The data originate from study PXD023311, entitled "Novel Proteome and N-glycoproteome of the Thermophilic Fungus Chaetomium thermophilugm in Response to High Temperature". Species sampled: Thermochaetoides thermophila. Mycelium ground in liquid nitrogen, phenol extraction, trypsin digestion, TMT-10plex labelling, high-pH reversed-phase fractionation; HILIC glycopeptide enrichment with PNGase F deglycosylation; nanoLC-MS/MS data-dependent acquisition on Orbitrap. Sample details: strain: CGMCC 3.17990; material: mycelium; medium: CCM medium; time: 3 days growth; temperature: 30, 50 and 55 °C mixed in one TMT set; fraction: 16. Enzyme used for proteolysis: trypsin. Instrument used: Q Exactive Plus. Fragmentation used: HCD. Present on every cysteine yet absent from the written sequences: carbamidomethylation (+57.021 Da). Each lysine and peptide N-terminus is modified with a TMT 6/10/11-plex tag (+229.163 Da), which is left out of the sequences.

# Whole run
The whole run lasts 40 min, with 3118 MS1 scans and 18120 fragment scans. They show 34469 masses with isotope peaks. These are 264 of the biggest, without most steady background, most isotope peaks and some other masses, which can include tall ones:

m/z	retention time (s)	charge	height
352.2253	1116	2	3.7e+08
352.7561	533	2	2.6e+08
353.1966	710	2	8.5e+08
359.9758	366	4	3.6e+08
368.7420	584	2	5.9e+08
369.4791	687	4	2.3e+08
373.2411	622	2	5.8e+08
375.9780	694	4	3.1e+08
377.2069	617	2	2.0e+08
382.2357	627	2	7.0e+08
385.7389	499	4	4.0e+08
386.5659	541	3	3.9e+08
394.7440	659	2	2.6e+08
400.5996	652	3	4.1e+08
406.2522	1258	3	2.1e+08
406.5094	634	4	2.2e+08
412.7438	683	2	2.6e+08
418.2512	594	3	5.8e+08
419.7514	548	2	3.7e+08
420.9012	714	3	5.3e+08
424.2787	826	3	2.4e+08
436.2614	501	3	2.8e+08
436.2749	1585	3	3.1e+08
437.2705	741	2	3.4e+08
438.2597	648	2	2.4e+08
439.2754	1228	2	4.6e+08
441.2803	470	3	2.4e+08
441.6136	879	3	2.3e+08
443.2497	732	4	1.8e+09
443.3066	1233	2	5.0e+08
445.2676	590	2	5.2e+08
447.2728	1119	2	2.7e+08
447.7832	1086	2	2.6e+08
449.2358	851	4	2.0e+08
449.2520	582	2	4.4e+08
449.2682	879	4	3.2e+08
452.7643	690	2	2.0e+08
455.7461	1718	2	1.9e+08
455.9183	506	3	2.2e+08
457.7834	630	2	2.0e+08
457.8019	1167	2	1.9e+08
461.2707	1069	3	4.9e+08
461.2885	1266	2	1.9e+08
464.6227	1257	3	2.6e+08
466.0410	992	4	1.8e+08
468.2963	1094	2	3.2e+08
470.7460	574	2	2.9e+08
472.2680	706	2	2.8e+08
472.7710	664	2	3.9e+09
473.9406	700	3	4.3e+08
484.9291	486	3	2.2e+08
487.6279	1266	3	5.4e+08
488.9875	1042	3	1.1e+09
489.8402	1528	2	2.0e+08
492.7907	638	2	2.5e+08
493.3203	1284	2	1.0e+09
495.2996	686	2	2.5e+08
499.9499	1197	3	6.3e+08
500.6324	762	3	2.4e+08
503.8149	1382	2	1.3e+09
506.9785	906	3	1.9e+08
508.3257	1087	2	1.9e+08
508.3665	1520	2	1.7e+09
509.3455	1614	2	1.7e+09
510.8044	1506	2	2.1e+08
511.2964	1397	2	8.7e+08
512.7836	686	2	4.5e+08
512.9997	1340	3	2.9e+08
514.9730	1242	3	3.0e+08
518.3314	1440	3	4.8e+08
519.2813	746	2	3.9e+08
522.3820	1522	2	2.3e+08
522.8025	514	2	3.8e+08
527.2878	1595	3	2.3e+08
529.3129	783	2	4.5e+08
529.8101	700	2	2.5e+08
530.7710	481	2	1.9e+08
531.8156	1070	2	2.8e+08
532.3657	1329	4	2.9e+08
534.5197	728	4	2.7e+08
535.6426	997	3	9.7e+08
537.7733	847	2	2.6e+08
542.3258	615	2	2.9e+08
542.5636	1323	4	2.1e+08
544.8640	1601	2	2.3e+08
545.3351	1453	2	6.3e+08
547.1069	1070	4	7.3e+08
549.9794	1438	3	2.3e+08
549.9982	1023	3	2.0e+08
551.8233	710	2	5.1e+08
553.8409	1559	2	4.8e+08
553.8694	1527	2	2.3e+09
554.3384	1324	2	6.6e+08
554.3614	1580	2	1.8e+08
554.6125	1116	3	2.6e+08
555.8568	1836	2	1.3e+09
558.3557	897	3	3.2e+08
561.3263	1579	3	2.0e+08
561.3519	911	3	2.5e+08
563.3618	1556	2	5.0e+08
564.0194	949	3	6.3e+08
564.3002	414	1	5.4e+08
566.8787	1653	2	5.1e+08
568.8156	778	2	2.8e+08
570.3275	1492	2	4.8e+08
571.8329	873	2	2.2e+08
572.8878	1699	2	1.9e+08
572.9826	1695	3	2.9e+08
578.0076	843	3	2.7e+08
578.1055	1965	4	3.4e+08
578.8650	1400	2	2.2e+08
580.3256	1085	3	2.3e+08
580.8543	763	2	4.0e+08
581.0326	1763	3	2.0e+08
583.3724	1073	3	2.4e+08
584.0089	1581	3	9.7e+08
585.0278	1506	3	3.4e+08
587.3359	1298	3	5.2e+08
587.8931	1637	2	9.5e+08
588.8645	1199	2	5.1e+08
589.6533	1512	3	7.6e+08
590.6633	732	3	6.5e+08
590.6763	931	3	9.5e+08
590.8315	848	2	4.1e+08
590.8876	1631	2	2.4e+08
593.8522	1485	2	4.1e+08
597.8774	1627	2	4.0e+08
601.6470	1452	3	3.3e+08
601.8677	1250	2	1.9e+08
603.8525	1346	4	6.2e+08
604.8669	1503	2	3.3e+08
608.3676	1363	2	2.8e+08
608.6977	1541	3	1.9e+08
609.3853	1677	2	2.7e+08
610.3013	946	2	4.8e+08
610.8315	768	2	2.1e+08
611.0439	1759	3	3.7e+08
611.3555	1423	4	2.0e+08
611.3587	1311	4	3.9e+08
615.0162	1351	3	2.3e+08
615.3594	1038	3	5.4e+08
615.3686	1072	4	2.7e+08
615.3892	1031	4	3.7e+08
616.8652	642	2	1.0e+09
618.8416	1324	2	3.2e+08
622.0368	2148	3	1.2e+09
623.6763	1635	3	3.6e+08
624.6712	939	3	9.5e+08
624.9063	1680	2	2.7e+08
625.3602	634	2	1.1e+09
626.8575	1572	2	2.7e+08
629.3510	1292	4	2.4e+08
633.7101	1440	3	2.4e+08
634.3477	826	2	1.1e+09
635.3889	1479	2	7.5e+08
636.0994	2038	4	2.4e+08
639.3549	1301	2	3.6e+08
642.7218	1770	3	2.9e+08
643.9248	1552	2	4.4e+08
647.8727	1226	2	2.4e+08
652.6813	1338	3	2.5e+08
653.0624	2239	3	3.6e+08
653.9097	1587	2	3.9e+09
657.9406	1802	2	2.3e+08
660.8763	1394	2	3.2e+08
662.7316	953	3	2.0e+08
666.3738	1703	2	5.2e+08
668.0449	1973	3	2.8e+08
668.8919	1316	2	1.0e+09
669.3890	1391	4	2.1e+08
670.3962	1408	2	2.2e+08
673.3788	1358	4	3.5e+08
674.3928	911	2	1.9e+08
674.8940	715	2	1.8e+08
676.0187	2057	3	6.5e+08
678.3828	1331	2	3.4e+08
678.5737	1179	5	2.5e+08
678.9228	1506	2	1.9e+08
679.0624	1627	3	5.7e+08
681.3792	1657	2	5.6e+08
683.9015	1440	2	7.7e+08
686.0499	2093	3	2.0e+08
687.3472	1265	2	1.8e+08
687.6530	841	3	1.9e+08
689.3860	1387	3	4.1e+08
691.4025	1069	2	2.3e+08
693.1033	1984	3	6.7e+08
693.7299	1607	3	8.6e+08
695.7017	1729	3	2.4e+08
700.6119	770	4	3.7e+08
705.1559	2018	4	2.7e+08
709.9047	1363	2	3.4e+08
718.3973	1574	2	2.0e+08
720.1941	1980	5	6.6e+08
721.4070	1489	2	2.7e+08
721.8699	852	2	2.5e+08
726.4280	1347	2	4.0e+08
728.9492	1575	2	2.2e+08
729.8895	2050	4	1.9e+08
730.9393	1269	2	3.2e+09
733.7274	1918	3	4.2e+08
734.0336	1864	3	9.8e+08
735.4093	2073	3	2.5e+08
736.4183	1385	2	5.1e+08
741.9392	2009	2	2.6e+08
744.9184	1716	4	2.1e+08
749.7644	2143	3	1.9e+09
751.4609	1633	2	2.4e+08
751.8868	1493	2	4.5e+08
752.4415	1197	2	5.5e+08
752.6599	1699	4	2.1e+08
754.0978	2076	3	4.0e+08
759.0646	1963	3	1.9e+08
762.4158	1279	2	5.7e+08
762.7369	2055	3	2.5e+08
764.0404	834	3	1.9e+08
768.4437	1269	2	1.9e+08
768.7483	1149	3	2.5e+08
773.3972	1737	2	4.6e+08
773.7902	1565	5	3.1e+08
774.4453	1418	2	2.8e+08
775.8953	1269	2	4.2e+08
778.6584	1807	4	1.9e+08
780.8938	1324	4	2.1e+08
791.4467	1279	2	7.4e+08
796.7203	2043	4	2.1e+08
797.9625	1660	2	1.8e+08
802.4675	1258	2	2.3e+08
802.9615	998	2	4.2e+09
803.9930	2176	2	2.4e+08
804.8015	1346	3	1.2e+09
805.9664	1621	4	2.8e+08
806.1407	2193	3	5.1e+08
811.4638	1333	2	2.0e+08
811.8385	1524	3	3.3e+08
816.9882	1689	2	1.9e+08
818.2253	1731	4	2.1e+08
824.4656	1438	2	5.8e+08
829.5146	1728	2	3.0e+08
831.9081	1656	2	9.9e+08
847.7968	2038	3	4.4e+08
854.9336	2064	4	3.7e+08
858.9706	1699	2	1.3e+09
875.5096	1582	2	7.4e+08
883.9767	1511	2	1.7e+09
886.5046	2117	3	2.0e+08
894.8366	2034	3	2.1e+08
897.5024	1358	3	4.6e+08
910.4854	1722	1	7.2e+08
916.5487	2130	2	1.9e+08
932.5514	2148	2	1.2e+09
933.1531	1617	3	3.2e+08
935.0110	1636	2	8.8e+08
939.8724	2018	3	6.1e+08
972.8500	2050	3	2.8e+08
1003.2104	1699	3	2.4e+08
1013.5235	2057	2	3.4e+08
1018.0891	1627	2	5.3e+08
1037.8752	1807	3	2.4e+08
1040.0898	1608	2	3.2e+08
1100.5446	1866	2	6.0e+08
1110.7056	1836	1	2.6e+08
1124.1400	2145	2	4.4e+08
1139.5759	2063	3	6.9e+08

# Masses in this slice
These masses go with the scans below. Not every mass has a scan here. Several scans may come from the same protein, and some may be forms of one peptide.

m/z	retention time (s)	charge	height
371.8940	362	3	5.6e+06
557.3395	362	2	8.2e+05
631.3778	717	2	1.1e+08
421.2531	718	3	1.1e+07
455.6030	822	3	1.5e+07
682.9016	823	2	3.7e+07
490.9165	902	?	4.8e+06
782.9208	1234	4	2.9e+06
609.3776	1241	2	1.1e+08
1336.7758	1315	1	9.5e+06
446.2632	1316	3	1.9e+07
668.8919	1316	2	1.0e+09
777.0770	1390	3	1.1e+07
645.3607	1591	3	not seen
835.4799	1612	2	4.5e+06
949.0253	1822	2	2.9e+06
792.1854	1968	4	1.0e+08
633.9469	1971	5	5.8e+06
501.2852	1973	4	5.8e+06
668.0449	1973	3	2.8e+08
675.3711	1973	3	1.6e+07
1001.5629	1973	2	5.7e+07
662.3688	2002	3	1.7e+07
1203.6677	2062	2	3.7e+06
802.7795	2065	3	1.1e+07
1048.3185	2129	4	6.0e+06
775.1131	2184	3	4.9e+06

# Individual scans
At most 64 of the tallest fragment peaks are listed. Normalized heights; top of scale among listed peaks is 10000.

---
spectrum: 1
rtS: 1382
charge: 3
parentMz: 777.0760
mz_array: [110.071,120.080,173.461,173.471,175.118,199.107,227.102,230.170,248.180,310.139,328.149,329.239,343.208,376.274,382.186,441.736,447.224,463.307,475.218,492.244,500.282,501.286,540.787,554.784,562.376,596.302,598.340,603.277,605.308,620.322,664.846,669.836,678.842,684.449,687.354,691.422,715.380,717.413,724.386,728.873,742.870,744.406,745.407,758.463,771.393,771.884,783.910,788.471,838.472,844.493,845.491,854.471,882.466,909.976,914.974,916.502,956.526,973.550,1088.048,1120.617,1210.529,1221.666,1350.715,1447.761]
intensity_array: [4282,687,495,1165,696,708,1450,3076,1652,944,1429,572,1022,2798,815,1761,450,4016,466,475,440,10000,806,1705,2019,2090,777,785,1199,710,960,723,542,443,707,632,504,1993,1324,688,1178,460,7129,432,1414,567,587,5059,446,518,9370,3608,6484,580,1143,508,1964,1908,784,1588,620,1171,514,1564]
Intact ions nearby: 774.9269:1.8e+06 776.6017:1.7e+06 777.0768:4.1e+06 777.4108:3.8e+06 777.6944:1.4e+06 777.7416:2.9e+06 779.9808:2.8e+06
Peptide call: VGDPFHPETFQGPQ[+0.9840]VSK, probability 0.99
Source protein: aldehyde dehydrogenase (NAD(+)) (CTHT_0006570, G0RYG1, Chaetomium thermophilum)
Explained peaks: 376.27 = y1, 463.31 = y2, 562.38 = y3, 691.42 = y4, 788.47 = y5, 845.49 = y6, 973.55 = y7, 1120.62 = y8, 1221.67 = y9, 1350.72 = y10, 1447.76 = y11, 724.39 = y11^2, 914.97 = y14^2, 329.24 = b1, 501.29 = b3, 598.34 = b4, 745.41 = b5, 882.47 = b6, 441.74 = b6^2, 554.78 = b8^2, 605.31 = b9^2, 678.84 = b10^2, 742.87 = b11^2, 956.53 = y7-NH3, 715.38 = y11-H2O^2, 783.91 = y12-H2O^2, 596.30 = b9-H2O^2, 669.84 = b10-H2O^2, 717.41 = a5, 854.47 = a6, 199.11 = internal PE-CO, 227.10 = internal PE, 310.14 = internal PET-H2O, 328.15 = internal PET, 382.19 = internal PFH, 475.22 = internal PETF, 603.28 = internal PETFQ, 110.07 = immonium H, 120.08 = immonium F, 230.17 = intact tag

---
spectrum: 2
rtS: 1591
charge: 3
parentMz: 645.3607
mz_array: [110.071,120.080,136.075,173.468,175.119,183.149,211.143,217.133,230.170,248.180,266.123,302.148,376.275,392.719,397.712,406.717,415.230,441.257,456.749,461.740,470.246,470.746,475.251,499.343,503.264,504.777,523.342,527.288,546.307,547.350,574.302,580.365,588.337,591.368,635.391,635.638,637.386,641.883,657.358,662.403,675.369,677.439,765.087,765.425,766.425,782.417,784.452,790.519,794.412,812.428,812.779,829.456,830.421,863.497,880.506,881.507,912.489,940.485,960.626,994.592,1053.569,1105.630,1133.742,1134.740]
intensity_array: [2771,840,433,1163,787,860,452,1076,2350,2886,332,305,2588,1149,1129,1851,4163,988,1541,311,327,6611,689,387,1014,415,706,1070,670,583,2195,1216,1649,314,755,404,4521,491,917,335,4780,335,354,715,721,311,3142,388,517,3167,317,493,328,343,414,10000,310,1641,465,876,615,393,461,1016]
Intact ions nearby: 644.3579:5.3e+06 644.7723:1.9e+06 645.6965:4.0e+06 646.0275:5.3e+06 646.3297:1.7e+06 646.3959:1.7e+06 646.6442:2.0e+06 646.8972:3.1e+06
Peptide call: NMLSHQLPFGGFK, probability 0.99
Source protein: aldehyde dehydrogenase (NAD(+)) (CTHT_0006570, G0RYG1, Chaetomium thermophilum)
Explained peaks: 376.28 = y1, 523.34 = y2, 580.37 = y3, 637.39 = y4, 784.45 = y5, 881.51 = y6, 441.26 = y6^2, 994.59 = y7, 475.25 = b2, 588.34 = b3, 675.37 = b4, 812.43 = b5, 406.72 = b5^2, 940.49 = b6, 470.75 = b6^2, 1053.57 = b7, 527.29 = b7^2, 1105.63 = y8-NH3, 657.36 = b4-H2O, 794.41 = b5-H2O, 397.71 = b5-H2O^2, 461.74 = b6-H2O^2, 912.49 = a6, 183.15 = internal LP-CO, 211.14 = internal LP, 266.12 = internal HQ, 302.15 = internal PFG, 415.23 = internal LPFG, 110.07 = immonium H, 120.08 = immonium F, 230.17 = intact tag

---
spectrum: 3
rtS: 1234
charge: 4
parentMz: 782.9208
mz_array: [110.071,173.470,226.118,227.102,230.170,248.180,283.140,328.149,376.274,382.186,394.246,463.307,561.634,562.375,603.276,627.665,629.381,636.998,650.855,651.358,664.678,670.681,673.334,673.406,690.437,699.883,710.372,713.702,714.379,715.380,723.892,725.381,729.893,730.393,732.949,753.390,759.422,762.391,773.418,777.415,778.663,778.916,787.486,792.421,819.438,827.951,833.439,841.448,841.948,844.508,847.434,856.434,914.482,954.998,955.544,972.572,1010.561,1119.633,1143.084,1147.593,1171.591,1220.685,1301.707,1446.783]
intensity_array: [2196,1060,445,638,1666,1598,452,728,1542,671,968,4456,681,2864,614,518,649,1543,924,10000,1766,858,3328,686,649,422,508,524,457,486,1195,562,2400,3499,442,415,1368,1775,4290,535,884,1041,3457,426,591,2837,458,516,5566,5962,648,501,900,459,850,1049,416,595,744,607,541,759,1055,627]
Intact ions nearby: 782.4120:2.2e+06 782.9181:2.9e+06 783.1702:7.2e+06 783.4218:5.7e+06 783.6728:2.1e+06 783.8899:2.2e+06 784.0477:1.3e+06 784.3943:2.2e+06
Compared with scan 1, the neutral mass is about 799.45 Da heavier. Shared peaks include that scan's y1, y2 and y3.
Peptide call: AEQN[+0.9840]KVGDPFHPETFQGPQVSK, probability 0.80 / AEQ[+0.9840]NKVGDPFHPETFQGPQVSK, probability 0.15
The site of the modification is ambiguous.
Source protein: aldehyde dehydrogenase (NAD(+)) (CTHT_0006570, G0RYG1, Chaetomium thermophilum)
Explained peaks, assuming the first: 376.27 = y1, 463.31 = y2, 562.38 = y3, 690.44 = y4, 787.49 = y5, 394.25 = y5^2, 844.51 = y6, 972.57 = y7, 1119.63 = y8, 1220.69 = y9, 1446.78 = y11, 723.89 = y11^2, 792.42 = y12^2, 914.48 = y14^2, 673.33 = b4, 1301.71 = b8, 651.36 = b8^2, 699.88 = b9^2, 773.42 = b10^2, 841.95 = b11^2, 561.63 = b11^3, 955.00 = b13^2, 637.00 = b13^3, 670.68 = b14^3, 1143.08 = b16^2, 762.39 = b16^3, 1171.59 = b17^2, 856.43 = b19^3, 673.41 = y4-NH3, 955.54 = y7-NH3, 715.38 = y11-NH3^2, 833.44 = b11-NH3^2, 778.66 = parent-NH3^4, 226.12 = internal PQ, 227.10 = internal PE, 283.14 = internal QGP, 328.15 = internal PET, 382.19 = internal PFH, 603.28 = internal PETFQ, 629.38 = internal N[+0.9840]KVG, 730.39 = internal EQN[+0.9840]K, 110.07 = immonium H, 230.17 = intact tag, 778.92 = parent-NH3^4 isotope

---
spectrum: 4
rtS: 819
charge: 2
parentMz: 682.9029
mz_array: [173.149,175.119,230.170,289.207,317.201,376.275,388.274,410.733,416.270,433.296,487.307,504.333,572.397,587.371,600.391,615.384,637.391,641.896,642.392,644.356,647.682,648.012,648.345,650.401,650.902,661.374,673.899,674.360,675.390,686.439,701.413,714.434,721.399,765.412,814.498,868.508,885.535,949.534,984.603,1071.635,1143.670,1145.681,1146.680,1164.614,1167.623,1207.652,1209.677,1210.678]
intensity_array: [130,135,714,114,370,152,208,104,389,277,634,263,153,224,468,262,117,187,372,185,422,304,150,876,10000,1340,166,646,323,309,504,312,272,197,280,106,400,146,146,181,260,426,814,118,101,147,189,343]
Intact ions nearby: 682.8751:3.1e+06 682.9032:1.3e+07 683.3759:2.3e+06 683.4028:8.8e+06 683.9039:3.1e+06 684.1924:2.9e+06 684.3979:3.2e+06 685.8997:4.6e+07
Peptide call: SVAINM[+15.9949]AGK, probability 0.90
Source protein: aldehyde dehydrogenase (NAD(+)) (CTHT_0006570, G0RYG1, Chaetomium thermophilum)
Explained peaks: 376.28 = y1, 433.30 = y2, 504.33 = y3, 765.41 = y5, 949.53 = y7, 317.20 = b1, 416.27 = b2, 487.31 = b3, 600.39 = b4, 714.43 = b5, 587.37 = y4-CH4SO, 701.41 = y5-CH4SO, 814.50 = y6-CH4SO, 885.54 = y7-CH4SO, 984.60 = y8-CH4SO, 868.51 = b7-CH4SO, 289.21 = a1, 388.27 = a2, 572.40 = a4, 686.44 = a5, 650.90 = parent-CH4SO^2, 673.90 = parent-H2O^2, 230.17 = intact tag

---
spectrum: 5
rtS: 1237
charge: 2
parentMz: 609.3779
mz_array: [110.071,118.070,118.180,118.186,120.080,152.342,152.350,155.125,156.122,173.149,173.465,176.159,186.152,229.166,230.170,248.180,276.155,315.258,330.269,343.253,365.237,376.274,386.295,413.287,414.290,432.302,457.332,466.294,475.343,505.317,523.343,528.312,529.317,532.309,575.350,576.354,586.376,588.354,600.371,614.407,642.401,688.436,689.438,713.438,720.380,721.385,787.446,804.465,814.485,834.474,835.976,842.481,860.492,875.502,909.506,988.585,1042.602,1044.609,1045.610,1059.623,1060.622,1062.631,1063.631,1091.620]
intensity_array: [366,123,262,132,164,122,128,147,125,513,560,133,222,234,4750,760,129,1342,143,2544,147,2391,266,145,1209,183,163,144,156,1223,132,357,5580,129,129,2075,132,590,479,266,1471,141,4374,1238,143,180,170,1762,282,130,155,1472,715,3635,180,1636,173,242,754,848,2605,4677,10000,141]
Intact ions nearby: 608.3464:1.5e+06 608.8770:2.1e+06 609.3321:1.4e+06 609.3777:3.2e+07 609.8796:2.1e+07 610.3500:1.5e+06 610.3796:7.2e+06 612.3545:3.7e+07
Peptide call: LADIAEK, probability 0.99
Source protein: aldehyde dehydrogenase (NAD(+)) (CTHT_0006570, G0RYG1, Chaetomium thermophilum)
Explained peaks: 376.27 = y1, 505.32 = y2, 576.35 = y3, 689.44 = y4, 804.47 = y5, 875.50 = y6, 343.25 = b1, 414.29 = b2, 529.32 = b3, 642.40 = b4, 713.44 = b5, 842.48 = b6, 787.45 = y5-NH3, 315.26 = a1, 386.30 = a2, 614.41 = a4, 814.49 = a6, 600.37 = parent-H2O^2, 230.17 = intact tag

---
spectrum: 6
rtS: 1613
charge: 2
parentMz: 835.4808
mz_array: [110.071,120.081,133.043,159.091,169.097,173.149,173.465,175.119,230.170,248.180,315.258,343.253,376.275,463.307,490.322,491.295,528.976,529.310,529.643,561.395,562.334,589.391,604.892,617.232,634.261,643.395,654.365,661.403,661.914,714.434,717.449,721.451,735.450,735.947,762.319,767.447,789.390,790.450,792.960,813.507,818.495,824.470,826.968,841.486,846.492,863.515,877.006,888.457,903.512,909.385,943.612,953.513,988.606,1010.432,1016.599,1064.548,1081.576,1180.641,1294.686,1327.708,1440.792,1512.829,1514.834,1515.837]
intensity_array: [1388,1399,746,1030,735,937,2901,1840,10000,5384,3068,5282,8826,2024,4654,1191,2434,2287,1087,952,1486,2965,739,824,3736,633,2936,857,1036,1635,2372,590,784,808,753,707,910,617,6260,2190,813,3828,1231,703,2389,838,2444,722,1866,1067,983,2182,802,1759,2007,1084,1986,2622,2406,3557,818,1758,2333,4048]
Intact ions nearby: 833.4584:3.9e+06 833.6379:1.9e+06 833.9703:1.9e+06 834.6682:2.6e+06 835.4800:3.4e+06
Peptide call: IFVQEGIYDK, probability 0.99
Source protein: aldehyde dehydrogenase (NAD(+)) (CTHT_0006570, G0RYG1, Chaetomium thermophilum)
Explained peaks: 376.28 = y1, 654.37 = y3, 767.45 = y4, 824.47 = y5, 953.51 = y6, 1081.58 = y7, 1180.64 = y8, 1327.71 = y9, 343.25 = b1, 490.32 = b2, 589.39 = b3, 717.45 = b4, 846.49 = b5, 903.51 = b6, 1016.60 = b7, 1294.69 = b9, 1064.55 = y7-NH3, 315.26 = a1, 561.40 = a3, 818.50 = a5, 988.61 = a7, 826.97 = parent-NH3^2, 120.08 = immonium F, 230.17 = intact tag

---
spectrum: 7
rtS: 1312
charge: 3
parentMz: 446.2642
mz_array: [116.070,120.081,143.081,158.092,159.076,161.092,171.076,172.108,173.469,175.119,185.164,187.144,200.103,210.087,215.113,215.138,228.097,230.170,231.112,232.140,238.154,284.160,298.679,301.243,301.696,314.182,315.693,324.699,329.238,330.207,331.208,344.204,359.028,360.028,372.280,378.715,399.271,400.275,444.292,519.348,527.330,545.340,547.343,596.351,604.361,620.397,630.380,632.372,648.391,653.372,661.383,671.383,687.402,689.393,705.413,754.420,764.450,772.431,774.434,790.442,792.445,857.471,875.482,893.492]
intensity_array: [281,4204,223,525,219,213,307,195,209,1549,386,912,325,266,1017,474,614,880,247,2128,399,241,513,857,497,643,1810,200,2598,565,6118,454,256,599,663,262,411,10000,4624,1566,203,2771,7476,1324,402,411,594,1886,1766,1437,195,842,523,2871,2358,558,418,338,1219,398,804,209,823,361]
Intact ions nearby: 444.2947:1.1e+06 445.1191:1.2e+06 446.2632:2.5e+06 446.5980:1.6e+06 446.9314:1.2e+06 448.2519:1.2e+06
Peptide call: VAFTGSTLVGR, probability 0.99
Source protein: aldehyde dehydrogenase (NAD(+)) (CTHT_0006570, G0RYG1, Chaetomium thermophilum)
Explained peaks: 175.12 = y1, 232.14 = y2, 331.21 = y3, 444.29 = y4, 545.34 = y5, 632.37 = y6, 689.39 = y7, 790.44 = y8, 329.24 = b1, 400.28 = b2, 547.34 = b3, 648.39 = b4, 705.41 = b5, 792.45 = b6, 893.49 = b7, 158.09 = y1-NH3, 215.11 = y2-NH3, 314.18 = y3-NH3, 527.33 = y5-H2O, 671.38 = y7-H2O, 772.43 = y8-H2O, 630.38 = b4-H2O, 687.40 = b5-H2O, 774.43 = b6-H2O, 875.48 = b7-H2O, 301.24 = a1, 372.28 = a2, 519.35 = a3, 620.40 = a4, 764.45 = a6, 159.08 = internal TG, 187.14 = internal TL-CO, 215.14 = internal TL, 120.08 = immonium F, 230.17 = intact tag

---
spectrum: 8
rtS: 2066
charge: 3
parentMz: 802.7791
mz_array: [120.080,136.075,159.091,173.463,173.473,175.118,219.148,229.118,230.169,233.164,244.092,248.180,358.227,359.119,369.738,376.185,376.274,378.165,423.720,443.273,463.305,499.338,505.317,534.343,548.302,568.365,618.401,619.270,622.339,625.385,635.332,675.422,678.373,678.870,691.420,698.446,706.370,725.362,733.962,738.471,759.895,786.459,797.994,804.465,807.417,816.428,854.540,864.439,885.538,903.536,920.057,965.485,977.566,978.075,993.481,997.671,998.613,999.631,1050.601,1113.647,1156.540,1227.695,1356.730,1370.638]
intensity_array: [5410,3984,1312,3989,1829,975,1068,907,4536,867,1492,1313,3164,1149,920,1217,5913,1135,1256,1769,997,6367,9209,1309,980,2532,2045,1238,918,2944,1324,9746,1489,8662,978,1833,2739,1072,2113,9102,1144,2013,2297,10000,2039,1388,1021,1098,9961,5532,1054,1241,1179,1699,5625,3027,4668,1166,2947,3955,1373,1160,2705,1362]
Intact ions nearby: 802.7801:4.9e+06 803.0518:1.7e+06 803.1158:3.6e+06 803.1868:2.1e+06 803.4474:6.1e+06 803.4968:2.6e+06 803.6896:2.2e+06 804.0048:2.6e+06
Peptide call: QPIGLFIN[+0.9840]NEFVEGIEK, probability 0.95
Source protein: aldehyde dehydrogenase (NAD(+)) (CTHT_0006570, G0RYG1, Chaetomium thermophilum)
Explained peaks: 376.27 = y1, 505.32 = y2, 618.40 = y3, 675.42 = y4, 804.47 = y5, 903.54 = y6, 1050.60 = y7, 358.23 = b1, 568.37 = b3, 625.39 = b4, 738.47 = b5, 885.54 = b6, 998.61 = b7, 1113.65 = b8, 1227.70 = b9, 1356.73 = b10, 786.46 = y5-H2O, 229.12 = internal IN[+0.9840], 244.09 = internal NE, 359.12 = internal N[+0.9840]NE, 376.19 = internal FIN[+0.9840], 120.08 = immonium F, 230.17 = intact tag

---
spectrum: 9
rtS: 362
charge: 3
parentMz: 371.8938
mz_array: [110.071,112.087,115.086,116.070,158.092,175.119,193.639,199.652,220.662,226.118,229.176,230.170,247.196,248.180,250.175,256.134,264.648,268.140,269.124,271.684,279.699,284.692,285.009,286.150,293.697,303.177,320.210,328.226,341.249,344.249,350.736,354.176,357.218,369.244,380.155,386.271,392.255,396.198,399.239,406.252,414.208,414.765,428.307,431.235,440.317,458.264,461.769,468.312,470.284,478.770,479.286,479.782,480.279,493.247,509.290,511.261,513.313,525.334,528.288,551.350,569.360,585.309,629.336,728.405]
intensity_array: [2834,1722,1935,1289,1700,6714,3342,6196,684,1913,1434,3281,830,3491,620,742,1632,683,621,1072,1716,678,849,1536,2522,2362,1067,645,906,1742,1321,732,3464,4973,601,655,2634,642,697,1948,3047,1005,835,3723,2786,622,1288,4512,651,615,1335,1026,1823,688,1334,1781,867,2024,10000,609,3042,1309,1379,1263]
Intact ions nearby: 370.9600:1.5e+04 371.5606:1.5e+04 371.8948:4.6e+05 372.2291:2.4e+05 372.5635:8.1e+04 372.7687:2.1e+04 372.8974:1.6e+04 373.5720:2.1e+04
Peptide call: RVTPQQR, probability 0.99
Source protein: aldehyde dehydrogenase (NAD(+)) (CTHT_0006570, G0RYG1, Chaetomium thermophilum)
Explained peaks: 175.12 = y1, 303.18 = y2, 431.24 = y3, 528.29 = y4, 264.65 = y4^2, 629.34 = y5, 728.41 = y6, 386.27 = b1, 193.64 = b1^2, 293.70 = b3^2, 406.25 = b5^2, 470.28 = b6^2, 158.09 = y1-NH3, 286.15 = y2-NH3, 414.21 = y3-NH3, 511.26 = y4-NH3, 256.13 = y4-NH3^2, 468.31 = b2-NH3, 569.36 = b3-NH3, 284.69 = b3-H2O^2, 461.77 = b6-NH3^2, 226.12 = internal PQ, 354.18 = internal PQQ, 112.09 = immonium R-NH3, 230.17 = intact tag

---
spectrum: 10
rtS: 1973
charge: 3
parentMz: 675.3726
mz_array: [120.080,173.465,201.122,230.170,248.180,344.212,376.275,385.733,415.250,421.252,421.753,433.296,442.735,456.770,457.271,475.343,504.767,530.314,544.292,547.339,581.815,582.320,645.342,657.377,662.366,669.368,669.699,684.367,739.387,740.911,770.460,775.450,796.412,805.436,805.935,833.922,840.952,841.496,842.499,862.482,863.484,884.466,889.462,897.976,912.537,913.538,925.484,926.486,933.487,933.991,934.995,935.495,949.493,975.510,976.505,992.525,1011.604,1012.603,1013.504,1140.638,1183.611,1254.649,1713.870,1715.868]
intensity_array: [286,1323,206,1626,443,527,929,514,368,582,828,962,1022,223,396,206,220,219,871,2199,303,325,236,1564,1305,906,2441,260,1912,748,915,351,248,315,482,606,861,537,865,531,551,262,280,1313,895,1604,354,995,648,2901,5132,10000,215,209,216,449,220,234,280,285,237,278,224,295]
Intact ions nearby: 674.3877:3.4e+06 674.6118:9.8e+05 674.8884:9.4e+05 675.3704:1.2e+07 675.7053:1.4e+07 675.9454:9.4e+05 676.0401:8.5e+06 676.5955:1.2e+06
Peptide call: unassigned

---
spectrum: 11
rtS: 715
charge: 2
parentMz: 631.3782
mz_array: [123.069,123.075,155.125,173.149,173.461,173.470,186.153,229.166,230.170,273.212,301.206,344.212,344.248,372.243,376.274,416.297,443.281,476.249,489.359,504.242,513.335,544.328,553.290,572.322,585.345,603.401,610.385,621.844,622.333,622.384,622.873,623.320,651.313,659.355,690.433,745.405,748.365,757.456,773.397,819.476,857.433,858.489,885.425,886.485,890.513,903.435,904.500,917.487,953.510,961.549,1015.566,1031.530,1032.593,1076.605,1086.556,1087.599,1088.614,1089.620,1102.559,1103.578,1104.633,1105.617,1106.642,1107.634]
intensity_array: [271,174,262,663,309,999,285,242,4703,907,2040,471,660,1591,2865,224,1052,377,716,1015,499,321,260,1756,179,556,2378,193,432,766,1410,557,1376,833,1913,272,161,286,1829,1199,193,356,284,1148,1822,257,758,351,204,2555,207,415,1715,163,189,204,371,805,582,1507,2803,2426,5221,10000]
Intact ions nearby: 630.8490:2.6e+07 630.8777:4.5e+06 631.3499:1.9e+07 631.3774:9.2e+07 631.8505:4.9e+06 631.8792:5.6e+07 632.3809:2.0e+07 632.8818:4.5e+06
Peptide call: AAAESNLK, probability 0.99
Source protein: aldehyde dehydrogenase (NAD(+)) (CTHT_0006570, G0RYG1, Chaetomium thermophilum)
Explained peaks: 376.27 = y1, 489.36 = y2, 603.40 = y3, 690.43 = y4, 819.48 = y5, 890.51 = y6, 961.55 = y7, 301.21 = b1, 372.24 = b2, 443.28 = b3, 572.32 = b4, 659.36 = b5, 773.40 = b6, 886.49 = b7, 273.21 = a1, 344.25 = a2, 544.33 = a4, 745.41 = a6, 858.49 = a7, 230.17 = intact tag

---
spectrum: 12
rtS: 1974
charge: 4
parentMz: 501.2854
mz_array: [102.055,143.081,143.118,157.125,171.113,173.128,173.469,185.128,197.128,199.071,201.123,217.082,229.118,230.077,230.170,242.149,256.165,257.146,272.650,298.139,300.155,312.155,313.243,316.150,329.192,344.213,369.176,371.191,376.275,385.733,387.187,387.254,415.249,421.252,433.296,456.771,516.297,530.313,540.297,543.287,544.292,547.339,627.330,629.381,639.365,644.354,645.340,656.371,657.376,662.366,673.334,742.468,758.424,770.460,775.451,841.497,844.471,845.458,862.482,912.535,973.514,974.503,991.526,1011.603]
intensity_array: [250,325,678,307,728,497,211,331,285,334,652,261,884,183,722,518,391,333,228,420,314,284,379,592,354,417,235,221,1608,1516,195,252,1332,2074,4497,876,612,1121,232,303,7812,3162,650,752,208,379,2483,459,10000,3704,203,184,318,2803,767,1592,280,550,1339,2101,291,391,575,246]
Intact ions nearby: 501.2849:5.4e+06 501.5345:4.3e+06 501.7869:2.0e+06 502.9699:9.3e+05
Peptide call: NAELLAAVESLDNGK, probability 0.99
Source protein: aldehyde dehydrogenase (NAD(+)) (CTHT_0006570, G0RYG1, Chaetomium thermophilum)
Explained peaks: 376.28 = y1, 433.30 = y2, 547.34 = y3, 662.37 = y4, 775.45 = y5, 862.48 = y6, 991.53 = y7, 344.21 = b1, 415.25 = b2, 544.29 = b3, 657.38 = b4, 770.46 = b5, 841.50 = b6, 912.54 = b7, 1011.60 = b8, 530.31 = y3-NH3, 644.35 = y4-H2O, 645.34 = y4-NH3, 758.42 = y5-NH3, 844.47 = y6-H2O, 845.46 = y6-NH3, 973.51 = y7-H2O, 974.50 = y7-NH3, 639.37 = b4-H2O, 387.25 = a2, 516.30 = a3, 629.38 = a4, 742.47 = a5, 143.08 = internal AA, 143.12 = internal AV-CO, 171.11 = internal AV, 173.13 = internal SL-CO, 185.13 = internal LA, 199.07 = internal ES-H2O, 201.12 = internal SL, 217.08 = internal ES, 229.12 = internal VE, 230.08 = internal DN, 242.15 = internal AAV, 256.17 = internal LAA, 298.14 = internal VES-H2O, 300.16 = internal AVE, 316.15 = internal VES, 371.19 = internal AAVE, 387.19 = internal AVES, 102.06 = immonium E, 230.17 = intact tag

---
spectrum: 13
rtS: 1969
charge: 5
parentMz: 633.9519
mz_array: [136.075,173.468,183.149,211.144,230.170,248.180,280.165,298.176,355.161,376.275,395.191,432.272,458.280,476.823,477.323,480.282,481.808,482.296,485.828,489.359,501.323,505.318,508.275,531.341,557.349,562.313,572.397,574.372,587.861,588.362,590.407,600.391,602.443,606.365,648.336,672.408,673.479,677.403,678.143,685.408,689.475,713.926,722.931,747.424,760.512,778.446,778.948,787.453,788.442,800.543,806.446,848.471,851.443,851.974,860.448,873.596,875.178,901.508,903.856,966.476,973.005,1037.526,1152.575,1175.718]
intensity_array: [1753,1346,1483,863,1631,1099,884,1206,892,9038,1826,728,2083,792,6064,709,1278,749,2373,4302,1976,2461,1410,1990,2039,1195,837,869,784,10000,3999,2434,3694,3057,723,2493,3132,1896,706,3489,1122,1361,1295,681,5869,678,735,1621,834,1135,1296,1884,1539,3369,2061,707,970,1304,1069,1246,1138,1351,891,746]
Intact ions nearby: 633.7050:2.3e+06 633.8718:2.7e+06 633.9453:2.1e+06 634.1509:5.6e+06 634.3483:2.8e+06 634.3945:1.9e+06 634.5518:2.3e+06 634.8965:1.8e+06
Peptide call: KFEVVNPATEEVIVSVCEATEK, probability 0.99
Source protein: aldehyde dehydrogenase (NAD(+)) (CTHT_0006570, G0RYG1, Chaetomium thermophilum)
Explained peaks: 376.28 = y1, 505.32 = y2, 606.37 = y3, 677.40 = y4, 806.45 = y5, 966.48 = y6, 1152.58 = y8, 432.27 = b3^2, 481.81 = b4^2, 531.34 = b5^2, 1175.72 = b6, 588.36 = b6^2, 672.41 = b8^2, 722.93 = b9^2, 787.45 = b10^2, 851.97 = b11^2, 901.51 = b12^2, 713.93 = b9-H2O^2, 778.45 = b10-H2O^2, 230.17 = intact tag, 778.95 = b10-H2O^2 isotope

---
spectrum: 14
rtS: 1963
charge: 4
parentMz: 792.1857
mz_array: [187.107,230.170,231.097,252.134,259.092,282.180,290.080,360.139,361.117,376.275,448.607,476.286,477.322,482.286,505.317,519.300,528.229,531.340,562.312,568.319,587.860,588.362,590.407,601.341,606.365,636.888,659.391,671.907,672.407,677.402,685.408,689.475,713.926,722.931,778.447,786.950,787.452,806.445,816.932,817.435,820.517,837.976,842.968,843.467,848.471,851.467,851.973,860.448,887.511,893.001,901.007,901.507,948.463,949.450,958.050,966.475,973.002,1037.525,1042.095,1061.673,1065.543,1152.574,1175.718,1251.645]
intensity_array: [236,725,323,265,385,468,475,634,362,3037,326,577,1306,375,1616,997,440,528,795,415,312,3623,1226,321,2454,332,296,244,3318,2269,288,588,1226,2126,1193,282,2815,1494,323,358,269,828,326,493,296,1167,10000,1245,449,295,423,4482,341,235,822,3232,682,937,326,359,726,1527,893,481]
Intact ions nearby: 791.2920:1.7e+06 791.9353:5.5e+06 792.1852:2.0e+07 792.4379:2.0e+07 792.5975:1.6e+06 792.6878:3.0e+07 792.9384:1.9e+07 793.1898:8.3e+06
Same neutral mass as scan 13, in a different charge state and at about the same time. Shared peaks include scan 13's b12^2, y1, y2, y3, y4, y5, y6 and y8.
Peptide call: KFEVVNPATEEVIVSVCEATEK, probability 0.99
Source protein: aldehyde dehydrogenase (NAD(+)) (CTHT_0006570, G0RYG1, Chaetomium thermophilum)
Explained peaks: 376.28 = y1, 505.32 = y2, 606.37 = y3, 677.40 = y4, 806.45 = y5, 966.48 = y6, 1065.54 = y7, 1152.57 = y8, 1251.65 = y9, 1061.67 = b5, 531.34 = b5^2, 1175.72 = b6, 588.36 = b6^2, 636.89 = b7^2, 672.41 = b8^2, 722.93 = b9^2, 787.45 = b10^2, 851.97 = b11^2, 901.51 = b12^2, 958.05 = b13^2, 659.39 = y4-H2O, 948.46 = y6-H2O, 949.45 = y6-NH3, 713.93 = b9-H2O^2, 778.45 = b10-H2O^2, 842.97 = b11-H2O^2, 843.47 = b11-NH3^2, 893.00 = b12-NH3^2, 1042.10 = b15-H2O^2, 187.11 = internal VS, 231.10 = internal TE, 259.09 = internal EE, 290.08 = internal CE, 360.14 = internal TEE, 361.12 = internal CEA, 528.23 = internal PATEE, 230.17 = intact tag

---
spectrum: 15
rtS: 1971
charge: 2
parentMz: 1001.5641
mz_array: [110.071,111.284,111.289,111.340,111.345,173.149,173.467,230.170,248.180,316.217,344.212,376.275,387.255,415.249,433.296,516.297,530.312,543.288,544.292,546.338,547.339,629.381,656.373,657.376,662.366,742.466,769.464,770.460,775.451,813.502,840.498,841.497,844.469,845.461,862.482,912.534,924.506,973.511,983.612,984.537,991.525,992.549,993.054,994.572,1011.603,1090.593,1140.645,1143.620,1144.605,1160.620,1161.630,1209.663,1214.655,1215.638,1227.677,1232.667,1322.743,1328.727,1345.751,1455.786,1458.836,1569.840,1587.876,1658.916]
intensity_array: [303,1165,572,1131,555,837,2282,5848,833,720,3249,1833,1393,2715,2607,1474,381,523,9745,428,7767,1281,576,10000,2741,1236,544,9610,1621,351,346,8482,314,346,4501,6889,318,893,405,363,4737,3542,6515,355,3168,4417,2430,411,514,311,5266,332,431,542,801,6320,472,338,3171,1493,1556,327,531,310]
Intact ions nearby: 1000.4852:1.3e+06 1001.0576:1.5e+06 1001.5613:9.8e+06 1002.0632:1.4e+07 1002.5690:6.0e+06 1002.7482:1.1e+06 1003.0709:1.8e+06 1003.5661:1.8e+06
The same neutral mass as scan 12, at another charge and at about the same time. The peaks in common include that scan's b8, y1, y2, y3, y4, y5, y6 and y7.
Peptide call: NAELLAAVESLDNGK, probability 0.99
Source protein: aldehyde dehydrogenase (NAD(+)) (CTHT_0006570, G0RYG1, Chaetomium thermophilum)
Explained peaks: 376.28 = y1, 433.30 = y2, 547.34 = y3, 662.37 = y4, 775.45 = y5, 862.48 = y6, 991.53 = y7, 1090.59 = y8, 1161.63 = y9, 1232.67 = y10, 1345.75 = y11, 1458.84 = y12, 1587.88 = y13, 1658.92 = y14, 344.21 = b1, 415.25 = b2, 544.29 = b3, 657.38 = b4, 770.46 = b5, 841.50 = b6, 912.53 = b7, 1011.60 = b8, 1140.65 = b9, 1227.68 = b10, 1455.79 = b12, 1569.84 = b13, 530.31 = y3-NH3, 844.47 = y6-H2O, 845.46 = y6-NH3, 973.51 = y7-H2O, 1143.62 = y9-H2O, 1144.61 = y9-NH3, 1214.66 = y10-H2O, 1215.64 = y10-NH3, 1328.73 = y11-NH3, 994.57 = b8-NH3, 1209.66 = b10-H2O, 1322.74 = b11-H2O, 316.22 = a1, 387.26 = a2, 516.30 = a3, 629.38 = a4, 742.47 = a5, 813.50 = a6, 983.61 = a8, 992.55 = parent-H2O^2, 993.05 = parent-NH3^2, 230.17 = intact tag

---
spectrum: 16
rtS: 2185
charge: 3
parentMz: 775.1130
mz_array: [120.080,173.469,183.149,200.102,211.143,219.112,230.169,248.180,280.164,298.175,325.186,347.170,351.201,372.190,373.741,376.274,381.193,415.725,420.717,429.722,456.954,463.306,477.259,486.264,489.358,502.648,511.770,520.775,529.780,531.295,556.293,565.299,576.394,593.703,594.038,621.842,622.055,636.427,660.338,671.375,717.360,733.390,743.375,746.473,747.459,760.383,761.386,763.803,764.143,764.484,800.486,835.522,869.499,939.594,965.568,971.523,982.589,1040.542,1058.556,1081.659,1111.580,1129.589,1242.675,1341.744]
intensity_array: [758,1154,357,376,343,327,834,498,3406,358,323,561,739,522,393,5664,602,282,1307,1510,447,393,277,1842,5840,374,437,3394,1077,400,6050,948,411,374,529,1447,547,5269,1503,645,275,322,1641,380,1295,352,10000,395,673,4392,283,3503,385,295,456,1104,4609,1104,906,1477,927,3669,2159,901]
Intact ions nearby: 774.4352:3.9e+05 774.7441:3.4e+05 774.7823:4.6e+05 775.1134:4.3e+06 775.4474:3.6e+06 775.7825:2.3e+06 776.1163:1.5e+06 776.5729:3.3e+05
Peptide call: TAEQ[+0.9840]TPLSALVFAQFIK, probability 0.99
Source protein: aldehyde dehydrogenase (NAD(+)) (CTHT_0006570, G0RYG1, Chaetomium thermophilum)
Explained peaks: 376.27 = y1, 489.36 = y2, 636.43 = y3, 764.48 = y4, 835.52 = y5, 982.59 = y6, 1081.66 = y7, 531.30 = b3, 660.34 = b4, 761.39 = b5, 971.52 = b7, 1058.56 = b8, 1129.59 = b9, 1242.68 = b10, 1341.74 = b11, 746.47 = y4-H2O, 747.46 = y4-NH3, 965.57 = y6-NH3, 743.38 = b5-H2O, 1040.54 = b8-H2O, 1111.58 = b9-H2O, 733.39 = a5, 183.15 = internal PL-CO, 200.10 = internal AQ, 211.14 = internal PL, 219.11 = internal FA, 280.16 = internal PLS-H2O, 298.18 = internal PLS, 347.17 = internal FAQ, 120.08 = immonium F, 230.17 = intact tag

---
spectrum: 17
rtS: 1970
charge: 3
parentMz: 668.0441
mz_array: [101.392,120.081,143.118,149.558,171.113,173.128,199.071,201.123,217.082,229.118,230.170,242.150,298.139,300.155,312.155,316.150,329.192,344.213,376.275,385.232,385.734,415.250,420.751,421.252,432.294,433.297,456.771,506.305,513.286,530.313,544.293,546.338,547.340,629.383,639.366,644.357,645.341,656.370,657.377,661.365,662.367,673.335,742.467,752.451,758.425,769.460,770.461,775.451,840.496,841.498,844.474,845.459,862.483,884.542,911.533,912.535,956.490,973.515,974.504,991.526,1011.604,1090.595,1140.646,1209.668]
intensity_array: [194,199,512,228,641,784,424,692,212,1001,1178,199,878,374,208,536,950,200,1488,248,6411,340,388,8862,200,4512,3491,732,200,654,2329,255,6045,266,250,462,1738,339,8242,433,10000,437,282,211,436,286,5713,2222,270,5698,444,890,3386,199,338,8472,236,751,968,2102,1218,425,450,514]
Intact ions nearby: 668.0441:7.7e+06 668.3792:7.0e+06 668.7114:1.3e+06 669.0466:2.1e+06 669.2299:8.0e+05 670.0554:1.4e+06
The same neutral mass as scan 12, in a different charge state and at about the same time. Recurring here: scan 12's b8, y1, y2, y3, y4, y5, y6 and y7.
Peptide call: NAELLAAVESLDNGK, probability 0.99
Source protein: aldehyde dehydrogenase (NAD(+)) (CTHT_0006570, G0RYG1, Chaetomium thermophilum)
Explained peaks: 376.28 = y1, 433.30 = y2, 547.34 = y3, 662.37 = y4, 775.45 = y5, 862.48 = y6, 991.53 = y7, 1090.60 = y8, 344.21 = b1, 415.25 = b2, 544.29 = b3, 657.38 = b4, 770.46 = b5, 841.50 = b6, 912.54 = b7, 1011.60 = b8, 1140.65 = b9, 530.31 = y3-NH3, 644.36 = y4-H2O, 645.34 = y4-NH3, 758.43 = y5-NH3, 844.47 = y6-H2O, 845.46 = y6-NH3, 973.52 = y7-H2O, 974.50 = y7-NH3, 639.37 = b4-H2O, 752.45 = b5-H2O, 1209.67 = b10-H2O, 629.38 = a4, 742.47 = a5, 884.54 = a7, 143.12 = internal AV-CO, 171.11 = internal AV, 173.13 = internal SL-CO, 199.07 = internal ES-H2O, 201.12 = internal SL, 217.08 = internal ES, 229.12 = internal VE, 242.15 = internal AAV, 298.14 = internal VES-H2O, 300.16 = internal AVE, 316.15 = internal VES, 230.17 = intact tag

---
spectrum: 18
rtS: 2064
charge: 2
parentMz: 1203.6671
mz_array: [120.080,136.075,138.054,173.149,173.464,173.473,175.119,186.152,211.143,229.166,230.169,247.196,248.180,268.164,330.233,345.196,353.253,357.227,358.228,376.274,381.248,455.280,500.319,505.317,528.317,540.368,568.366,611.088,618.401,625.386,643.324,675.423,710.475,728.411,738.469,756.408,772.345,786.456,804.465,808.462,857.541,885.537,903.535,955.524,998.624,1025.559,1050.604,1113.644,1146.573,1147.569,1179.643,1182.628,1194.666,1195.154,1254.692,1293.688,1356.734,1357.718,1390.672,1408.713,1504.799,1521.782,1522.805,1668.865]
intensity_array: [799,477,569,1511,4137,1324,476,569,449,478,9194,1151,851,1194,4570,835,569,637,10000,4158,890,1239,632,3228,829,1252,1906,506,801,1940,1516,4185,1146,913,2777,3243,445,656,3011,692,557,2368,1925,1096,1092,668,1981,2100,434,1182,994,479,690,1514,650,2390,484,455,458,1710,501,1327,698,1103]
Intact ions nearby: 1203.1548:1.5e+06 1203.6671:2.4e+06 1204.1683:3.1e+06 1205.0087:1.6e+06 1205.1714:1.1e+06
Same neutral mass as scan 8, in a different charge state and at about the same time. Recurring here: that scan's b10, y1, y2, y3, y4, y5, y6 and y7.
Peptide call: QPIGLFIN[+0.9840]NEFVEGIEK, probability 0.99
Source protein: aldehyde dehydrogenase (NAD(+)) (CTHT_0006570, G0RYG1, Chaetomium thermophilum)
Explained peaks: 376.27 = y1, 505.32 = y2, 618.40 = y3, 675.42 = y4, 804.47 = y5, 903.54 = y6, 1050.60 = y7, 1179.64 = y8, 1293.69 = y9, 1408.71 = y10, 1668.87 = y12, 358.23 = b1, 455.28 = b2, 568.37 = b3, 625.39 = b4, 738.47 = b5, 885.54 = b6, 998.62 = b7, 1113.64 = b8, 1356.73 = b10, 786.46 = y5-H2O, 330.23 = a1, 540.37 = a3, 710.48 = a5, 857.54 = a6, 1194.67 = parent-H2O^2, 1195.15 = parent-NH3^2, 211.14 = internal PI, 268.16 = internal PIG, 381.25 = internal PIGL, 528.32 = internal PIGLF, 120.08 = immonium F, 230.17 = intact tag

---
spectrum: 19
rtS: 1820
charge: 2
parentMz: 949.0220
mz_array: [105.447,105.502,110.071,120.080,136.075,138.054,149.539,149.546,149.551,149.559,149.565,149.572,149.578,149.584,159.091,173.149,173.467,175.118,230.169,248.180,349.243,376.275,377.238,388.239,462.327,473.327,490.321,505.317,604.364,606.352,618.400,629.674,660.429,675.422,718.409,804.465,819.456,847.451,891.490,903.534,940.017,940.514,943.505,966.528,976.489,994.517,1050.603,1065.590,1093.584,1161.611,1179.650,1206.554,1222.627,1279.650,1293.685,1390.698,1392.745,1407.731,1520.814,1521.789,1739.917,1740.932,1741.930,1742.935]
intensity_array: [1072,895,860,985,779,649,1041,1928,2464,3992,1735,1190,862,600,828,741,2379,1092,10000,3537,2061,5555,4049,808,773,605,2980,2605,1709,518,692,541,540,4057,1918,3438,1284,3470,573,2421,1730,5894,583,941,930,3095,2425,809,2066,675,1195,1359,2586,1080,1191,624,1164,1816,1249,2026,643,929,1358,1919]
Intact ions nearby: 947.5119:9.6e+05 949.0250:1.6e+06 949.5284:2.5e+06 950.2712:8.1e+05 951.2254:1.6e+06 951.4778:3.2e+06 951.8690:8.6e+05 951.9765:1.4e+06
Compared with scan 8, the neutral mass is about 509.29 Da lighter. Recurring here: scan 8's y1, y2, y3, y4, y5, y6 and y7. Shifted by that mass: scan 8's b8 to 604.36 (b3 here), b9 to 718.41 (b4 here), b10 to 847.45 (b5 here).
Peptide call: FINNEFVEGIEK, probability 0.99
Source protein: aldehyde dehydrogenase (NAD(+)) (CTHT_0006570, G0RYG1, Chaetomium thermophilum)
Explained peaks: 376.28 = y1, 505.32 = y2, 618.40 = y3, 675.42 = y4, 804.47 = y5, 903.53 = y6, 1050.60 = y7, 1179.65 = y8, 1293.69 = y9, 1407.73 = y10, 1520.81 = y11, 377.24 = b1, 490.32 = b2, 604.36 = b3, 718.41 = b4, 847.45 = b5, 994.52 = b6, 1093.58 = b7, 1222.63 = b8, 1279.65 = b9, 1392.75 = b10, 1521.79 = b11, 1390.70 = y10-NH3, 349.24 = a1, 462.33 = a2, 819.46 = a5, 966.53 = a6, 1065.59 = a7, 940.02 = parent-H2O^2, 940.51 = parent-NH3^2, 120.08 = immonium F, 230.17 = intact tag

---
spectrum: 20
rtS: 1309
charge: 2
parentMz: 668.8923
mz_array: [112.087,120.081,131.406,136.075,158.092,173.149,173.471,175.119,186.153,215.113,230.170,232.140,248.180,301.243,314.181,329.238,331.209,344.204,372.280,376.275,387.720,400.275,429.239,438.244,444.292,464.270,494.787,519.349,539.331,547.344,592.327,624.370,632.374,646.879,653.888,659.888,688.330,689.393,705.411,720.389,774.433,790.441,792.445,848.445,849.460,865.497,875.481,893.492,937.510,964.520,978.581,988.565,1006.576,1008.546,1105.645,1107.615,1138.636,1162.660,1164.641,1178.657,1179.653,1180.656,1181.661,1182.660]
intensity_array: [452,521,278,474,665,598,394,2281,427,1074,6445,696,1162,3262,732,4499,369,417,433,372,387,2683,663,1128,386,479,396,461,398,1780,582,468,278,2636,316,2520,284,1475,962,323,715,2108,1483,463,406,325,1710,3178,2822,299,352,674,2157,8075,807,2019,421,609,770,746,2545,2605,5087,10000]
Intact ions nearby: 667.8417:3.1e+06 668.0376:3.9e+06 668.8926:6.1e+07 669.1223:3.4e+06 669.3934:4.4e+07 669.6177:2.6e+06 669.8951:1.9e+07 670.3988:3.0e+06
Same neutral mass as scan 7, in a different charge state and at about the same time. Shared peaks include scan 7's b7, y1, y2, y3, y4, y6, y7 and y8.
Peptide call: VAFTGSTLVGR, probability 0.99
Source protein: aldehyde dehydrogenase (NAD(+)) (CTHT_0006570, G0RYG1, Chaetomium thermophilum)
Explained peaks: 175.12 = y1, 232.14 = y2, 331.21 = y3, 444.29 = y4, 632.37 = y6, 689.39 = y7, 790.44 = y8, 937.51 = y9, 1008.55 = y10, 329.24 = b1, 400.28 = b2, 547.34 = b3, 705.41 = b5, 792.45 = b6, 893.49 = b7, 1006.58 = b8, 1105.65 = b9, 1162.66 = b10, 158.09 = y1-NH3, 215.11 = y2-NH3, 314.18 = y3-NH3, 774.43 = b6-H2O, 875.48 = b7-H2O, 988.57 = b8-H2O, 301.24 = a1, 372.28 = a2, 519.35 = a3, 865.50 = a7, 978.58 = a8, 659.89 = parent-H2O^2, 112.09 = immonium R-NH3, 120.08 = immonium F, 230.17 = intact tag

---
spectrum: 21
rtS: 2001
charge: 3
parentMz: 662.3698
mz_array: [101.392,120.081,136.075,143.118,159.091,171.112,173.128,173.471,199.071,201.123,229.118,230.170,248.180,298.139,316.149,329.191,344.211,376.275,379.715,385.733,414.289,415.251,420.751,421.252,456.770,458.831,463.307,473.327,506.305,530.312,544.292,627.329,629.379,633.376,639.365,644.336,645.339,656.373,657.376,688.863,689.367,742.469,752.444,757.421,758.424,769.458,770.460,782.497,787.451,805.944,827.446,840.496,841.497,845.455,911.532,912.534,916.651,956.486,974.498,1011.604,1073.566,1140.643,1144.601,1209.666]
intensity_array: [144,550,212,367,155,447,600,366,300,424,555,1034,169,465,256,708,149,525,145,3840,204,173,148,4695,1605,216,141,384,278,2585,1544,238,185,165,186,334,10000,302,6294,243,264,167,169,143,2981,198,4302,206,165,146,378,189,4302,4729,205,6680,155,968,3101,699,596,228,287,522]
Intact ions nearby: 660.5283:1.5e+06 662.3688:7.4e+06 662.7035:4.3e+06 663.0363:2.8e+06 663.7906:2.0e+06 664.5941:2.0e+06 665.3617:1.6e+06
Relative to scan 17, the neutral mass is about 17.02 Da lighter. Recurring here: that scan's b3, b4, b5, b6, b7, b8, b9 and y1. Shifted by that mass: scan 17's y3 to 530.31, y4 to 645.34, y5 to 758.42, y6 to 845.46, y7 to 974.50.
Peptide call: NAELLAAVESLDN[-17.0265]GK, probability 0.75 / none of these, probability 0.25
Source protein: aldehyde dehydrogenase (NAD(+)) (CTHT_0006570, G0RYG1, Chaetomium thermophilum), if the peptide is right
Explained peaks: 376.28 = y1, 530.31 = y3, 645.34 = y4, 758.42 = y5, 379.72 = y5^2, 845.46 = y6, 974.50 = y7, 1073.57 = y8, 1144.60 = y9, 344.21 = b1, 415.25 = b2, 544.29 = b3, 657.38 = b4, 770.46 = b5, 841.50 = b6, 912.53 = b7, 1011.60 = b8, 1140.64 = b9, 627.33 = y4-H2O, 827.45 = y6-H2O, 956.49 = y7-H2O, 639.37 = b4-H2O, 752.44 = b5-H2O, 1209.67 = b10-H2O, 629.38 = a4, 742.47 = a5, 143.12 = internal AV-CO, 171.11 = internal AV, 173.13 = internal SL-CO, 201.12 = internal SL, 229.12 = internal VE, 298.14 = internal VES-H2O, 316.15 = internal VES, 230.17 = intact tag

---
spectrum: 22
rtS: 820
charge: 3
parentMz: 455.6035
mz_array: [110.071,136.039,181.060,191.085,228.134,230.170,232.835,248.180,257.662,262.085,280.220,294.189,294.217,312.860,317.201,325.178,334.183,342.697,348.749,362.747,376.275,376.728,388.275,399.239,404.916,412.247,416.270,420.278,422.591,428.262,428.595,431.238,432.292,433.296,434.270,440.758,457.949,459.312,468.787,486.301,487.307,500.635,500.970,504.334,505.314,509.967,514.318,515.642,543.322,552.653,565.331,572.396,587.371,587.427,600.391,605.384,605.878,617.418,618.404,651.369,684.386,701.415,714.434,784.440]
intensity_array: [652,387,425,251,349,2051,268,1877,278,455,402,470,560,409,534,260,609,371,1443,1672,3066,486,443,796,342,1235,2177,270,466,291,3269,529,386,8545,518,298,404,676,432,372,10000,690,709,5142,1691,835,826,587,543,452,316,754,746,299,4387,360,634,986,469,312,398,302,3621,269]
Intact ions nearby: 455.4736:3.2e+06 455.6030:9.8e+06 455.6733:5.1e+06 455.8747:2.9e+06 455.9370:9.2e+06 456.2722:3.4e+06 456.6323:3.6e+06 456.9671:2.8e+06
Same neutral mass as scan 4, in a different charge state and at about the same time. Shared peaks include scan 4's b1, b2, b3, b4, b5, y1, y2 and y3.
Peptide call: SVAINM[+15.9949]AGK, probability 0.99
Source protein: aldehyde dehydrogenase (NAD(+)) (CTHT_0006570, G0RYG1, Chaetomium thermophilum)
Explained peaks: 376.28 = y1, 433.30 = y2, 504.33 = y3, 651.37 = y4, 317.20 = b1, 416.27 = b2, 487.31 = b3, 600.39 = b4, 714.43 = b5, 587.37 = y4-CH4SO, 701.42 = y5-CH4SO, 431.24 = y6-NH3^2, 388.28 = a2, 459.31 = a3, 572.40 = a4, 434.27 = parent-CH4SO^3, 228.13 = internal IN, 262.09 = internal NM[+15.9949], 230.17 = intact tag

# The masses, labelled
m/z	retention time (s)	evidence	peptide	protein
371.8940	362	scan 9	RVTPQQR	aldehyde dehydrogenase (NAD(+)) (G0RYG1)
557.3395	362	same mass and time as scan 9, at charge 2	RVTPQQR	aldehyde dehydrogenase (NAD(+)) (G0RYG1)
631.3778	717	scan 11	AAAESNLK	aldehyde dehydrogenase (NAD(+)) (G0RYG1)
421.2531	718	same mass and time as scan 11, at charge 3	AAAESNLK	aldehyde dehydrogenase (NAD(+)) (G0RYG1)
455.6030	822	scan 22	SVAINM[+15.9949]AGK	aldehyde dehydrogenase (NAD(+)) (G0RYG1)
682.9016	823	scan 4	SVAINM[+15.9949]AGK	aldehyde dehydrogenase (NAD(+)) (G0RYG1)
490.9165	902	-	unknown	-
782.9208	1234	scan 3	AEQN[+0.9840]KVGDPFHPETFQGPQVSK (site uncertain)	aldehyde dehydrogenase (NAD(+)) (G0RYG1)
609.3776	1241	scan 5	LADIAEK	aldehyde dehydrogenase (NAD(+)) (G0RYG1)
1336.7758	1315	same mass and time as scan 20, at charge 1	VAFTGSTLVGR	aldehyde dehydrogenase (NAD(+)) (G0RYG1)
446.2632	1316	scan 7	VAFTGSTLVGR	aldehyde dehydrogenase (NAD(+)) (G0RYG1)
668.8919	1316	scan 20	VAFTGSTLVGR	aldehyde dehydrogenase (NAD(+)) (G0RYG1)
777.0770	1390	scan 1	VGDPFHPETFQGPQ[+0.9840]VSK	aldehyde dehydrogenase (NAD(+)) (G0RYG1)
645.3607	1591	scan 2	NMLSHQLPFGGFK	aldehyde dehydrogenase (NAD(+)) (G0RYG1)
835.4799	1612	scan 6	IFVQEGIYDK	aldehyde dehydrogenase (NAD(+)) (G0RYG1)
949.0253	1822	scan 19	FINNEFVEGIEK	aldehyde dehydrogenase (NAD(+)) (G0RYG1)
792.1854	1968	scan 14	KFEVVNPATEEVIVSVCEATEK	aldehyde dehydrogenase (NAD(+)) (G0RYG1)
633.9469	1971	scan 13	KFEVVNPATEEVIVSVCEATEK	aldehyde dehydrogenase (NAD(+)) (G0RYG1)
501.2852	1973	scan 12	NAELLAAVESLDNGK	aldehyde dehydrogenase (NAD(+)) (G0RYG1)
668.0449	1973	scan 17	NAELLAAVESLDNGK	aldehyde dehydrogenase (NAD(+)) (G0RYG1)
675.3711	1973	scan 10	unknown	-
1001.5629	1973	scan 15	NAELLAAVESLDNGK	aldehyde dehydrogenase (NAD(+)) (G0RYG1)
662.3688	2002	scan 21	NAELLAAVESLDN[-17.0265]GK (uncertain)	aldehyde dehydrogenase (NAD(+)) (G0RYG1), if the peptide is right
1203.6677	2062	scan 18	QPIGLFIN[+0.9840]NEFVEGIEK	aldehyde dehydrogenase (NAD(+)) (G0RYG1)
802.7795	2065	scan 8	QPIGLFIN[+0.9840]NEFVEGIEK	aldehyde dehydrogenase (NAD(+)) (G0RYG1)
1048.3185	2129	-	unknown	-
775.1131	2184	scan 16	TAEQ[+0.9840]TPLSALVFAQFIK	aldehyde dehydrogenase (NAD(+)) (G0RYG1)

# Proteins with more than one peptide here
- Scans 1, 2, 3, 4, 5, 6, 7, 8, 9, 11, 12, 13, 14, 15, 16, 17, 18, 19, 20 and 22: 14 peptides of aldehyde dehydrogenase (NAD(+)) (CTHT_0006570, G0RYG1, Chaetomium thermophilum). These scans cover residues 111-127, 129-150, 169-175, 182-203, 283-299, 331-341, 346-353, 398-407, 416-437, 547-559 and 580-588 of its 590 residues. Scan 21 may belong here too.